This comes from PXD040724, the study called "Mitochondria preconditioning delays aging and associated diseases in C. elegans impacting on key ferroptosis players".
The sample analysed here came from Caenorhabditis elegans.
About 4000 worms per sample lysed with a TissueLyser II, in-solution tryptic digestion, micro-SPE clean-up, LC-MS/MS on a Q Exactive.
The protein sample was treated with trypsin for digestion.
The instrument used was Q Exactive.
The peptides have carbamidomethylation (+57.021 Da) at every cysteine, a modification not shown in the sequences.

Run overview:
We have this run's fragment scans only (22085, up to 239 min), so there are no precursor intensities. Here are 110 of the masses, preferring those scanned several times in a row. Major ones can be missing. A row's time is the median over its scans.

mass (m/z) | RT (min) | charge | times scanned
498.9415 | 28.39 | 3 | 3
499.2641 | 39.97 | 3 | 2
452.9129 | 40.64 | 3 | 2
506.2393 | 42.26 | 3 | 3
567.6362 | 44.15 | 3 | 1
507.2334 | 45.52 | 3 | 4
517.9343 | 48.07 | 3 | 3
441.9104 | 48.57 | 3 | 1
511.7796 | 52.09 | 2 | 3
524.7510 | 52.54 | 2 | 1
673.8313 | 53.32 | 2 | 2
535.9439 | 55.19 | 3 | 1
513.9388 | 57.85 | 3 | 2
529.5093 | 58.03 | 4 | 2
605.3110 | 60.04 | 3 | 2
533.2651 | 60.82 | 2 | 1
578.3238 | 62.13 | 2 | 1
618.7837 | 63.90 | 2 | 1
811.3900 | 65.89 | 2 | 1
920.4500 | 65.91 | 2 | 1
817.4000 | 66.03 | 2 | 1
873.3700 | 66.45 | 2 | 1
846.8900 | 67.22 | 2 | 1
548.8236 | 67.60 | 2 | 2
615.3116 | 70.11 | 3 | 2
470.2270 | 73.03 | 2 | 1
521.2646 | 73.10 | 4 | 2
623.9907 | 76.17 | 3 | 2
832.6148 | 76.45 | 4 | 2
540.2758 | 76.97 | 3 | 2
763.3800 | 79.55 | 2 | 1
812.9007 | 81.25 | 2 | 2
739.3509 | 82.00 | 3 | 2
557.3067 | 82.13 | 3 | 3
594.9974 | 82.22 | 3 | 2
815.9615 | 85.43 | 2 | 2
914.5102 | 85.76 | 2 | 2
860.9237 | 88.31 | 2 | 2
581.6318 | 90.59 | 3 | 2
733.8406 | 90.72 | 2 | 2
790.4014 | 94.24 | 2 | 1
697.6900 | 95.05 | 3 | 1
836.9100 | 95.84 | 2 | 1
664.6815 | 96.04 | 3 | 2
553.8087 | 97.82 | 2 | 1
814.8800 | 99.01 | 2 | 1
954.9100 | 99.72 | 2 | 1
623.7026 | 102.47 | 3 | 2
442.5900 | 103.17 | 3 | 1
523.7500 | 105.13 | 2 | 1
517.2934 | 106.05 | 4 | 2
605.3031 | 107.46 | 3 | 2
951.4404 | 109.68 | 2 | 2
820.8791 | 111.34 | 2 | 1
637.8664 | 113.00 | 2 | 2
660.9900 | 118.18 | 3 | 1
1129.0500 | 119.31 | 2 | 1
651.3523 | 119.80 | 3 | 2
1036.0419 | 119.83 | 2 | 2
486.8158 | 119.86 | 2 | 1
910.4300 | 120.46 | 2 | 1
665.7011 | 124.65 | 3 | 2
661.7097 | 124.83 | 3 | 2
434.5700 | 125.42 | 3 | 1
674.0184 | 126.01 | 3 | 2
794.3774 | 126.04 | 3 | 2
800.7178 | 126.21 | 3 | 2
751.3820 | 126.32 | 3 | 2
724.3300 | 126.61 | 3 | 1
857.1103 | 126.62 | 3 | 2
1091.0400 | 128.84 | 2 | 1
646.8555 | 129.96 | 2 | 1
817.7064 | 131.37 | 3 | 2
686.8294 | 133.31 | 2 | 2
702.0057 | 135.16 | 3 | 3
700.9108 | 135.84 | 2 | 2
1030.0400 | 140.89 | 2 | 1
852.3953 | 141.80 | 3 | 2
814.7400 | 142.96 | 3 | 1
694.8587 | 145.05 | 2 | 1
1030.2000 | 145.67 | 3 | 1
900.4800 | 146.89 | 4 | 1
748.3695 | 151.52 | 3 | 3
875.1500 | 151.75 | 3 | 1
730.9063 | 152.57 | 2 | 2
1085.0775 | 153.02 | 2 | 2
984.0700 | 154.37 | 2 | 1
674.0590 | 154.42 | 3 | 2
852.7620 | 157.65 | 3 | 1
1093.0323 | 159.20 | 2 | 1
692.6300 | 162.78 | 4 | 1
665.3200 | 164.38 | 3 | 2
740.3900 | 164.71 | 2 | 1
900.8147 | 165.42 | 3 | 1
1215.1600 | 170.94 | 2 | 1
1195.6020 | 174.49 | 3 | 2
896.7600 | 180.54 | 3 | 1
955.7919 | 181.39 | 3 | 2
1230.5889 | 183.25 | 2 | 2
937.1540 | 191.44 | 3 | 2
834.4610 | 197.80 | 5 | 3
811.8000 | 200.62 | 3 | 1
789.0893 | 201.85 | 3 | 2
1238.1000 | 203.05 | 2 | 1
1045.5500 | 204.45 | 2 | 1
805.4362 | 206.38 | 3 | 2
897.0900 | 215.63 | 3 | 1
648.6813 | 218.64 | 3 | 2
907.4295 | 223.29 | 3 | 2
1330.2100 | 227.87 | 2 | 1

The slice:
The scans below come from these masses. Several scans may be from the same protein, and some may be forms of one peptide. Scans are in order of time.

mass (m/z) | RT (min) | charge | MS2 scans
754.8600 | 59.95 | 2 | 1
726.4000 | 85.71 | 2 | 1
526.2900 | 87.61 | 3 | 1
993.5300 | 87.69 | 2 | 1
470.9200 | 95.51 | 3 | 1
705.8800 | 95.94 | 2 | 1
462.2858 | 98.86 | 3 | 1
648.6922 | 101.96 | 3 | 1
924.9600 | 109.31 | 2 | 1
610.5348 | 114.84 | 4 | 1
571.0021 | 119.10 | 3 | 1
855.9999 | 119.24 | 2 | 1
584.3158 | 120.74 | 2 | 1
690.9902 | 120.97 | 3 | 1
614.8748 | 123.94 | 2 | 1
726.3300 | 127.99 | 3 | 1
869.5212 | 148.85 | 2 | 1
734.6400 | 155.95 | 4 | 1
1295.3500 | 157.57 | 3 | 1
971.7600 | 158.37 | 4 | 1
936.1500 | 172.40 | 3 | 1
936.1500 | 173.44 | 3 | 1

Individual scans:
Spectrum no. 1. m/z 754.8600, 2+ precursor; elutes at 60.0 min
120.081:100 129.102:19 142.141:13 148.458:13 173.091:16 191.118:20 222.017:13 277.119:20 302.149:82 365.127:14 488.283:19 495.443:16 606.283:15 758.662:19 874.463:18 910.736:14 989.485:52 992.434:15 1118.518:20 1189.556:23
Peak assignments: 488.283 y5; 874.463 y9; 989.485 y10; 1118.518 y11; 1189.556 y12; 173.091 b2; 129.102 y1-18; 302.149 b3-18; 120.081 imm. F
First choice: ATFAEDGTVEVNGAK
Assignment confidence: 0.90
Other candidates: -

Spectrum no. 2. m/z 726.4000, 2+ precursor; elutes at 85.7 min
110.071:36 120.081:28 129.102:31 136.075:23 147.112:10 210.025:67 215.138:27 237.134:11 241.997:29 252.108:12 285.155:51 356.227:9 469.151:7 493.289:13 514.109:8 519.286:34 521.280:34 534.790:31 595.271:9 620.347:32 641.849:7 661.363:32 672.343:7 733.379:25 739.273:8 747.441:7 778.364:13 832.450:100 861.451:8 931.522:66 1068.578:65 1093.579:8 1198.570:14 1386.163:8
Peak assignments: 519.286 y5; 733.379 y7; 832.450 y8; 931.522 y9; 1068.578 y10; 534.790 y10^2; 285.155 b3; 521.280 b5; 620.347 b6; 493.289 a5; 237.134 int VH; 110.071 imm. H
First choice: GLNVHVVVDAVSSR
Assignment confidence: 0.90
Other candidates: -

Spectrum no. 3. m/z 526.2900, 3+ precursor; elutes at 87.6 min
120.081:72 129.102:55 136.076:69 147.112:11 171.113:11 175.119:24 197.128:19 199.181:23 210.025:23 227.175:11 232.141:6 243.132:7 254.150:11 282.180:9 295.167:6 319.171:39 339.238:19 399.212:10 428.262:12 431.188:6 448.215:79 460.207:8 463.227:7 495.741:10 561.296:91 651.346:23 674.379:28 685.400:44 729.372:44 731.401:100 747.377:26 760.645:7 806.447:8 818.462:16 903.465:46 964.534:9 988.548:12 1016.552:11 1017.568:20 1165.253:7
Peak assignments: 175.119 y1; 232.141 y2; 319.171 y3; 448.215 y4; 561.296 y5; 674.379 y6; 731.401 y7; 747.377 b7; 903.465 b9; 1016.552 b10; 431.188 y4-17; 729.372 b7-18; 988.548 a10; 171.113 int GL; 199.181 int LI-28; 227.175 int LI; 243.132 int IE; 120.081 imm. F
First choice: AREFGVSVGLIESGR
Assignment confidence: 0.90
Other candidates: -

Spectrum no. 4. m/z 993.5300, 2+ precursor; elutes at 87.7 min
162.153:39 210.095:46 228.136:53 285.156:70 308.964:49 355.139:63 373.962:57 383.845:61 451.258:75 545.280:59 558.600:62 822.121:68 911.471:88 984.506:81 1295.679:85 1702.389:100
Peak assignments: 451.258 y3; 1295.679 y12; 228.136 b2; 285.156 b3; 984.506 precursor-17^2
First choice: LNGLYESGLKGSSVEYIR with an M+1 precursor
Assignment confidence: 0.50
Other candidates: -

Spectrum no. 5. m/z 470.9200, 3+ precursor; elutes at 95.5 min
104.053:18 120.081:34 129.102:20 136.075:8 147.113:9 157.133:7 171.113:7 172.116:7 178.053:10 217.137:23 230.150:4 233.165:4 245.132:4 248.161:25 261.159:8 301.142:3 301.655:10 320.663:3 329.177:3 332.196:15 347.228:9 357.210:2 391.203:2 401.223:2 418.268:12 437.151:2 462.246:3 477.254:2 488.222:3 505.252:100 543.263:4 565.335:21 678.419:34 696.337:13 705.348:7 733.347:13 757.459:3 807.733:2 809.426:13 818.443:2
Peak assignments: 147.113 y1; 248.161 y2; 347.228 y3; 418.268 y4; 565.335 y5; 678.419 y6; 505.252 b4; 301.655 b5^2; 733.347 b6; 129.102 y1-18; 230.150 y2-18; 488.222 b4-17; 477.254 a4; 705.348 a6; 171.113 int AV; 217.137 int ML-28; 233.165 int LF-28; 245.132 int ML; 261.159 int LF; 332.196 int LFA; 104.053 imm. M; 120.081 imm. F
First choice: SRFNPMLFAVTK
Assignment confidence: 0.90
Other candidates: -

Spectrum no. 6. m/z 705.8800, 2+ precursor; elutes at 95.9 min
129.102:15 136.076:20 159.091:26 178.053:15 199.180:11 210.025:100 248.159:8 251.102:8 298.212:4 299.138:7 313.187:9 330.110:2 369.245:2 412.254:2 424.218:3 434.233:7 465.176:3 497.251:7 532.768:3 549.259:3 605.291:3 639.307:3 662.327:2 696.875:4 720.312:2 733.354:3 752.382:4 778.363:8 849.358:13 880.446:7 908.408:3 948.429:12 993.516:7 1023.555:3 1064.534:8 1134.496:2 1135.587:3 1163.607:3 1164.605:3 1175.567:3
Peak assignments: 248.159 y2; 733.354 b6; 993.516 b8; 497.251 b8^2; 1064.534 b9; 532.768 b9^2; 1163.607 b10; 129.102 y1-18; 696.875 precursor-18^2; 1164.605 b10 iso1
First choice: SRFNPMLFAVTK
Assignment confidence: 0.90
Other candidates: -
Probable second peptide in the scan: DYWVEDVDESR/2 at m/z 706.80, with 465.176 b3; 605.291 y5; 720.312 y6; 849.358 y7; 948.429 y8

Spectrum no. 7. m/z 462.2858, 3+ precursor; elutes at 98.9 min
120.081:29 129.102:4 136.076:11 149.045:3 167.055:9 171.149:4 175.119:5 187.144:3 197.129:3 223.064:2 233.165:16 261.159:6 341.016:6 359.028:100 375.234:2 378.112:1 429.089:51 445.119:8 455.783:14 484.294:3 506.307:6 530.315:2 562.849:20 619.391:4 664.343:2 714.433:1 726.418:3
Peak assignments: 175.119 y1; 530.315 y5; 714.433 y7; 455.783 y9^2; 506.307 y10^2; 562.849 y11^2; 619.391 y12^2; 261.159 b2; 233.165 a2; 120.081 imm. F
First choice: FLLTPVAIAAGRR
Assignment confidence: 0.99
Other candidates: -

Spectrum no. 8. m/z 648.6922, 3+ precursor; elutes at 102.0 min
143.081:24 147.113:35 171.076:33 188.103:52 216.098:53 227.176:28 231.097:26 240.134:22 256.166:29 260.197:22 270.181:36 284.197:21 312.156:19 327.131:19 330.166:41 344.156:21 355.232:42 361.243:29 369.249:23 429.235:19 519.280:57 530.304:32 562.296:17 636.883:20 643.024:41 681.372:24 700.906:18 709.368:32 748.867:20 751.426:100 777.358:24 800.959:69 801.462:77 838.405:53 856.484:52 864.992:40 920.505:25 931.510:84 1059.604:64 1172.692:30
Peak assignments: 147.113 y1; 260.197 y2; 361.243 y3; 931.510 y9; 1059.604 y10; 530.304 y10^2; 1172.692 y11; 700.906 y13^2; 751.426 y14^2; 800.959 y15^2; 864.992 y16^2; 216.098 b2; 344.156 b3; 856.484 y8-18; 429.235 y8-17^2; 327.131 b3-17; 188.103 a2; 227.176 int LL; 231.097 int TE; 284.197 int GLL; 312.156 int VTE-18; 330.166 int VTE; 801.462 y15^2 iso1
First choice: NTQVTEVIKGDDGLLTIK
Assignment confidence: 0.99
Other candidates: -

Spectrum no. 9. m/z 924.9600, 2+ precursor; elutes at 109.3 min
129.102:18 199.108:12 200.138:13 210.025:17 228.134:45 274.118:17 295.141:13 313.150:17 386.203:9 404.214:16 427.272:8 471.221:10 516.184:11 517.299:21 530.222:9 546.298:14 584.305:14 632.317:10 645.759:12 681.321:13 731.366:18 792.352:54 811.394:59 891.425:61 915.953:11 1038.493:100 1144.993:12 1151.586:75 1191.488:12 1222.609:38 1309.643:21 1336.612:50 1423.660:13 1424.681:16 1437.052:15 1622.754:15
Peak assignments: 404.214 y3; 517.299 y4; 632.317 y5; 792.352 y6; 891.425 y7; 1038.493 y8; 1151.586 y9; 1222.609 y10; 1309.643 y11; 1423.660 y12; 811.394 y14^2; 228.134 b2; 129.102 y1-18; 386.203 y3-18; 681.321 b7-17; 200.138 a2; 915.953 precursor-18^2; 199.108 int PT; 295.141 int NPT-18; 313.150 int NPT; 471.221 int PTNSA; 584.305 int PTNSAL
First choice: INPTNSALFVCDLQEK
Assignment confidence: 0.99
Other candidates: -

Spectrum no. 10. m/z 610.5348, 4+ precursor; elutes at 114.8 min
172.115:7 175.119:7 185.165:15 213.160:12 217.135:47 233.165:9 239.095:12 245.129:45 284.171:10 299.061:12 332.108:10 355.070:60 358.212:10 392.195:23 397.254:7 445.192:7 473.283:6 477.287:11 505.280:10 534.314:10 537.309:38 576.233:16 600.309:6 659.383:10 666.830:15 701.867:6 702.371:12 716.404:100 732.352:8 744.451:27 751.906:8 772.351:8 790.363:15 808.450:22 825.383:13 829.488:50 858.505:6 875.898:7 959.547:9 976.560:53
Peak assignments: 284.171 y2; 397.254 y3; 534.314 y4; 744.451 y6; 959.547 y8; 666.830 y11^2; 732.352 y12^2; 825.383 y14^2; 875.898 y15^2; 245.129 b2; 576.233 b5; 790.363 b7; 600.309 y10-18^2; 772.351 b7-18; 217.135 a2; 332.108 int SDE; 445.192 int LSDE
First choice: MLSDELTADMDEETNPLHLHK
Assignment confidence: 0.99
Other candidates: -

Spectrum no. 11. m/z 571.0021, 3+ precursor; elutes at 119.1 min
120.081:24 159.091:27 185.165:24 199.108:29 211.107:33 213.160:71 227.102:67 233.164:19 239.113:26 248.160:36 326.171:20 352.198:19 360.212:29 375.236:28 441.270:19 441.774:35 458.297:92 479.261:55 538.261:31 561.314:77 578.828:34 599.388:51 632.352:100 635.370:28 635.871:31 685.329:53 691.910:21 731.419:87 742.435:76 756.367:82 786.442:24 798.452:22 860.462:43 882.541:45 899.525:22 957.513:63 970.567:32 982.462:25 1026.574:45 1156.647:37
Peak assignments: 248.160 y2; 458.297 y4; 786.442 y7; 899.525 y8; 970.567 y9; 1156.647 y10; 578.828 y10^2; 635.370 y11^2; 691.910 y12^2; 742.435 y13^2; 441.270 y4-17; 211.107 b2-17; 326.171 int DPL; 159.091 imm. W; 635.871 y11^2 iso1
First choice: VQTLIWAIGRDPLTK
Assignment confidence: 0.99
Other candidates: -

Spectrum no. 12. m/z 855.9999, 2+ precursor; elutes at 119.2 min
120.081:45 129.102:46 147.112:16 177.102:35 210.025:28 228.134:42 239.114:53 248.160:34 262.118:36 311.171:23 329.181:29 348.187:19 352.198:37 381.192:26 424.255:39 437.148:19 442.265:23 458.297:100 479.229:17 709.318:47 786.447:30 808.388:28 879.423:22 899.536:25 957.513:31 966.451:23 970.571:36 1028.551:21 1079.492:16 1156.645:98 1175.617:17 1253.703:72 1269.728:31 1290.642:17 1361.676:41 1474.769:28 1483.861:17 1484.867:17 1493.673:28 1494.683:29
Same neutral mass as scan 11, in a different charge state and at about the same time. Shared peaks include that scan's y2, y4, y7, y8, y9 and y10.
Peak assignments: 147.112 y1; 248.160 y2; 458.297 y4; 786.447 y7; 899.536 y8; 970.571 y9; 1156.645 y10; 1269.728 y11; 1483.861 y13; 228.134 b2; 329.181 b3; 442.265 b4; 1253.703 b11; 129.102 y1-18; 311.171 b3-18; 424.255 b4-18; 1484.867 y13 iso1
First choice: VQTLIWAIGRDPLTK
Assignment confidence: 0.99
Other candidates: -

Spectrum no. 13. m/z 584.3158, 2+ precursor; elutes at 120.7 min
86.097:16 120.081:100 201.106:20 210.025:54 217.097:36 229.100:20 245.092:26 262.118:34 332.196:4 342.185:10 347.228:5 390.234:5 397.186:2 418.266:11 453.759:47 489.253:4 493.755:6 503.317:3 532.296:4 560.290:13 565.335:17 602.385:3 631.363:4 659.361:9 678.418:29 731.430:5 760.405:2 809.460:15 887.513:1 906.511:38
Against scan 5, this peptide measures about 243.12 Da lighter. The peaks in common include that scan's y3, y4, y5 and y6.
Peak assignments: 347.228 y3; 418.266 y4; 565.335 y5; 678.418 y6; 809.460 y7; 906.511 y8; 453.759 y8^2; 262.118 b2; 245.092 b2-17; 201.106 int PM-28; 229.100 int PM; 332.196 int LFA; 342.185 int PML; 489.253 int PMLF; 560.290 int PMLFA; 659.361 int PMLFAV; 86.097 imm. L/I; 120.081 imm. F
First choice: FNPMLFAVTK
Assignment confidence: 0.99
Other candidates: -

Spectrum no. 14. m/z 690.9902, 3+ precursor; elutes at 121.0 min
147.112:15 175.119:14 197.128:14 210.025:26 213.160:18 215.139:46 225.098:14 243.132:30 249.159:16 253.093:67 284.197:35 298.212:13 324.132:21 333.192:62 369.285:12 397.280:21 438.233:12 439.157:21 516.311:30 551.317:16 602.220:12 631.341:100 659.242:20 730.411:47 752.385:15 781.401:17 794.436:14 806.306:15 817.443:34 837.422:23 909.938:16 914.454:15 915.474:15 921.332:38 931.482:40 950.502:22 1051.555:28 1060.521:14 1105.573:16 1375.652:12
Peak assignments: 147.112 y1; 333.192 y2; 837.422 y6; 950.502 y7; 1051.555 y8; 909.938 y15^2; 253.093 b2; 324.132 b3; 439.157 b4; 602.220 b5; 659.242 b6; 806.306 b7; 921.332 b8; 225.098 a2
First choice: DHADYGFDVTLNKFDWK
Assignment confidence: 0.99
Other candidates: -

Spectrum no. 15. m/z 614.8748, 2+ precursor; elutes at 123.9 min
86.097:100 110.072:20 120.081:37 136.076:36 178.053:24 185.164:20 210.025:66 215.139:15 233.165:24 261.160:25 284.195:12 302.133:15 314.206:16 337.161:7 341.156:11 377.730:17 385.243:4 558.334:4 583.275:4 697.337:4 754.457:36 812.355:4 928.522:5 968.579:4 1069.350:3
Relative to scan 7, the neutral mass is about 156.10 Da lighter. Recurring here: scan 7's b2. Moved by the same mass, divided by the ion's charge: that scan's y7 to 558.334 (y6 here), y9^2 to 377.730 (y8^2 here).
Peak assignments: 558.334 y6; 754.457 y8; 377.730 y8^2; 968.579 y10; 261.160 b2; 233.165 a2; 215.139 int LT; 284.195 int VAI; 86.097 imm. L/I; 120.081 imm. F
First choice: FLLTPVAIAAGR
Assignment confidence: 0.90
Other candidates: -

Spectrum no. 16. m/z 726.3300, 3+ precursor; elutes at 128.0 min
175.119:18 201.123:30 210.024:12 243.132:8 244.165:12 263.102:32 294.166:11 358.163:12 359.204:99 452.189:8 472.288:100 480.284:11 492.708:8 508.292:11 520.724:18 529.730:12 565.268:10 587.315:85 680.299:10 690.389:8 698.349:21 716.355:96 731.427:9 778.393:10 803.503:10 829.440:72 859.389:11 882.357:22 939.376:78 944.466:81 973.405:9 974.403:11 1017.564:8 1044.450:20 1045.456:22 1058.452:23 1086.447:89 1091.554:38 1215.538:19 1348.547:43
Peak assignments: 175.119 y1; 359.204 y3; 472.288 y4; 587.315 y5; 716.355 y6; 829.440 y7; 944.466 y8; 452.189 b5; 565.268 b6; 680.299 b7; 882.357 b9; 939.376 b10; 1086.447 b11; 1348.547 b13; 698.349 y6-18; 1058.452 a11; 243.132 int LE; 263.102 int FD; 358.163 int DLE
First choice: GAEHGIDSDGFFDLEDLPSR
Assignment confidence: 0.99
Other candidates: -

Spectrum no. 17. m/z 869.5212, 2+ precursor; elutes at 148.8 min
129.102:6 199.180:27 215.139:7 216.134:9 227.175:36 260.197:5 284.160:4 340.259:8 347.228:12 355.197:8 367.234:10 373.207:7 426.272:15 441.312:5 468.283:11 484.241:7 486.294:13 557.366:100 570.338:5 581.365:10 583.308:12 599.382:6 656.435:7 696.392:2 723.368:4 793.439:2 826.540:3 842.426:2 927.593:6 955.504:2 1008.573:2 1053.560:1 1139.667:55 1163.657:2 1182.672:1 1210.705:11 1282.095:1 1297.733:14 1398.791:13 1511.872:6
Peak assignments: 260.197 y2; 347.228 y3; 557.366 y5; 656.435 y6; 826.540 y8; 927.593 y9; 1139.667 y11; 570.338 y11^2; 1210.705 y12; 1297.733 y13; 1398.791 y14; 1511.872 y15; 227.175 b2; 340.259 b3; 441.312 b4; 599.382 b6; 581.365 b6-18; 793.439 b8-18; 1163.657 b12-18; 199.180 a2; 215.139 int LT; 216.134 int SK; 367.234 int GLVP; 373.207 int LTSA; 426.272 int PLSK; 484.241 int PDTGL; 583.308 int PDTGLV
First choice: LILTSAPDTGLVPLSKL
Assignment confidence: 0.99
Other candidates: -

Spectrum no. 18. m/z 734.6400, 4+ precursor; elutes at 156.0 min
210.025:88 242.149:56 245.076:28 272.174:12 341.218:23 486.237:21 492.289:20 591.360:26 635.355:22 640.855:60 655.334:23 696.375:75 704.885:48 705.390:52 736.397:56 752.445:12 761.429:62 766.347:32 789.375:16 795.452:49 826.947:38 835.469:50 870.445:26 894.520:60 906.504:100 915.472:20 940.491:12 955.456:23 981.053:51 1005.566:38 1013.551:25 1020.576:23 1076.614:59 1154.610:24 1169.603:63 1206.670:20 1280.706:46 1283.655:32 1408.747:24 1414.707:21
Peak assignments: 635.355 y6; 736.397 y7; 835.469 y8; 906.504 y9; 1005.566 y10; 1076.614 y11; 1280.706 y13; 640.855 y13^2; 1408.747 y14; 704.885 y14^2; 761.429 y15^2; 826.947 y16^2; 492.289 b5; 591.360 b6; 795.452 b8; 894.520 b9; 1206.670 y12-17; 696.375 y14-17^2; 242.149 int LQ; 245.076 int DE; 341.218 int AVAV; 705.390 y14^2 iso1
First choice: VVGVHVFGVGSDEMLQGFAVAVTMGATKK with an M+1 precursor
Assignment confidence: 0.99
Other candidates: -

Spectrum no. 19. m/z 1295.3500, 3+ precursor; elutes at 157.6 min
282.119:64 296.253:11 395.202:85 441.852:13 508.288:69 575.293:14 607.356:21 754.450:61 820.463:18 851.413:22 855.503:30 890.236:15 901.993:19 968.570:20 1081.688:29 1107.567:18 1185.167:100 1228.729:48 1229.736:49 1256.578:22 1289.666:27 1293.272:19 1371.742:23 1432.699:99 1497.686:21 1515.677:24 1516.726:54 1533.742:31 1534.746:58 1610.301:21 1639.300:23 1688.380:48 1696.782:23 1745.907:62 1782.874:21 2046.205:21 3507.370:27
Peak assignments: 754.450 y8; 855.503 y9; 968.570 y10; 1081.688 y11; 1228.729 y12; 1688.380 y33^2; 282.119 b3; 395.202 b4; 508.288 b5; 607.356 b6; 851.413 b8; 1256.578 b11; 1782.874 b17; 1497.686 b14-18; 1229.736 y12 iso1
First choice: SGHIIVDEYQNTSAPGILSVGDDTGKFLLTPVAIAAGR with an M+1 precursor
Assignment confidence: 0.90
Other candidates: -

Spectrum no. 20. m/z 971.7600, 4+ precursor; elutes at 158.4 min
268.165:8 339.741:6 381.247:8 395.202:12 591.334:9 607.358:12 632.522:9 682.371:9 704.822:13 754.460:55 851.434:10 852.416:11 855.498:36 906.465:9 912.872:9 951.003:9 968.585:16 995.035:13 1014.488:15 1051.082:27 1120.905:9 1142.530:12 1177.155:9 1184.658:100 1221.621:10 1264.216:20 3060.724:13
Peak assignments: 754.460 y8; 855.498 y9; 968.585 y10; 1051.082 y21^2; 1184.658 y24^2; 395.202 b4; 607.358 b6; 851.434 b8; 1014.488 b9; 1142.530 b10; 268.165 int PGI; 381.247 int PGIL
First choice: SGHIIVDEYQNTSAPGILSVGDDTGKFLLTPVAIAAGR with an M+1 precursor
Assignment confidence: 0.65
Other candidates: SGHIIVDEYQN(+0.98)TSAPGILSVGDDTGKFLLTPVAIAAGR (confidence 0.20)
The extra dalton could be deamidation or an isotope peak.

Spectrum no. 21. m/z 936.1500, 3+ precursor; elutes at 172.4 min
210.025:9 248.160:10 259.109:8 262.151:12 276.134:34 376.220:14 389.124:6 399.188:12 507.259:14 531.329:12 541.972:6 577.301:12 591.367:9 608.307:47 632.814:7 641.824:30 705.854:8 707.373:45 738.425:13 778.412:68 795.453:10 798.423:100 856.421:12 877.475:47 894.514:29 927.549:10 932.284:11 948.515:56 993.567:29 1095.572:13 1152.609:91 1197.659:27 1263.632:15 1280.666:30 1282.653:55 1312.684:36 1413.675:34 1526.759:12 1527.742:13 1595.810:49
Peak assignments: 248.160 y2; 376.220 y4; 507.259 y5; 608.307 y6; 707.373 y7; 778.412 y8; 877.475 y9; 948.515 y10; 1095.572 y11; 1152.609 y12; 1280.666 y13; 591.367 b6; 738.425 b7; 795.453 b8; 894.514 b9; 577.301 b12^2; 1282.653 b13; 641.824 b13^2; 1413.675 b14; 1526.759 b15; 856.421 b17^2; 1263.632 y13-17; 632.814 b13-18^2; 276.134 int GFA
First choice: VVGVHVFGVGSDEMLQGFAVAVTMGATK
Assignment confidence: 0.99
Other candidates: -

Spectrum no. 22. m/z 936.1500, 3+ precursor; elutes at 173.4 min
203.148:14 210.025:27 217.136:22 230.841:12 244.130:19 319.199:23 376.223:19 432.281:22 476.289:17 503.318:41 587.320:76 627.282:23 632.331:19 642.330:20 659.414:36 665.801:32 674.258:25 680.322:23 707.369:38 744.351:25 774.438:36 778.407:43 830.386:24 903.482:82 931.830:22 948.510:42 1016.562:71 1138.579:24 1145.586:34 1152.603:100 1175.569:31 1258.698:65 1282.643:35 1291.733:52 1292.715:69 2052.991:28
The same precursor as scan 21. Recurring here: scan 21's b13, y4, y7, y8, y10 and y12.
Peak assignments: 319.199 y3; 376.223 y4; 707.369 y7; 778.407 y8; 948.510 y10; 1152.603 y12; 1282.643 b13; 632.331 y13-17^2; 244.130 int VGS
First choice: VVGVHVFGVGSDEMLQGFAVAVTMGATK
Assignment confidence: 0.90
Other candidates: -

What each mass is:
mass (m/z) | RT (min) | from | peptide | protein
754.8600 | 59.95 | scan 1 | ATFAEDGTVEVNGAK | gsr-1
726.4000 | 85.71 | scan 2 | GLNVHVVVDAVSSR | marb-1
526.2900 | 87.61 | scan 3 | AREFGVSVGLIESGR | gsr-1
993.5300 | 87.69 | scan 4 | LNGLYESGLKGSSVEYIR with an M+1 precursor (only a guess) | gsr-1, if the peptide is right
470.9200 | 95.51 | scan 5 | SRFNPMLFAVTK | gsr-1
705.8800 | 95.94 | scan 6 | SRFNPMLFAVTK | gsr-1
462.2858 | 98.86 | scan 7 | FLLTPVAIAAGRR | gsr-1
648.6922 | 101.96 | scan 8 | NTQVTEVIKGDDGLLTIK | gsr-1
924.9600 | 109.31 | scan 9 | INPTNSALFVCDLQEK | marb-1
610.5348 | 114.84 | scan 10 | MLSDELTADMDEETNPLHLHK | gsr-1
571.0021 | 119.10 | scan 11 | VQTLIWAIGRDPLTK | gsr-1
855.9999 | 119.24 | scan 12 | VQTLIWAIGRDPLTK | gsr-1
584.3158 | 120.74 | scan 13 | FNPMLFAVTK | gsr-1
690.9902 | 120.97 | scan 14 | DHADYGFDVTLNKFDWK | gsr-1
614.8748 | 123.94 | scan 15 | FLLTPVAIAAGR | gsr-1
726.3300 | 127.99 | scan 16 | GAEHGIDSDGFFDLEDLPSR | gsr-1
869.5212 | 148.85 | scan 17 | LILTSAPDTGLVPLSKL | marb-1
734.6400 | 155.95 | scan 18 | VVGVHVFGVGSDEMLQGFAVAVTMGATKK with an M+1 precursor | gsr-1
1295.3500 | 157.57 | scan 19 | SGHIIVDEYQNTSAPGILSVGDDTGKFLLTPVAIAAGR with an M+1 precursor | gsr-1
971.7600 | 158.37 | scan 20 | SGHIIVDEYQNTSAPGILSVGDDTGKFLLTPVAIAAGR with an M+1 precursor (uncertain) | gsr-1
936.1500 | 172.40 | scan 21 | VVGVHVFGVGSDEMLQGFAVAVTMGATK | gsr-1
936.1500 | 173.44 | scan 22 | VVGVHVFGVGSDEMLQGFAVAVTMGATK | gsr-1

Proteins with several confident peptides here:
- Scans 1, 3, 5, 6, 7, 8, 10, 11, 12, 13, 14, 15, 16, 18, 19, 20, 21 and 22: 14 peptides of Glutathione reductase, mitochondrial (gsr-1, Q93379). These scans cover residues 39-53, 81-97, 130-144, 165-184, 224-262, 271-285, 299-337, 390-401 and 419-447 of its 473 residues. Scan 4 may belong here too.
- Scans 2, 9 and 17: 3 peptides of Isochorismatase domain-containing protein 1 (marb-1, Q20062). These scans cover residues 10-25, 126-139 and 183-199 of its 199 residues.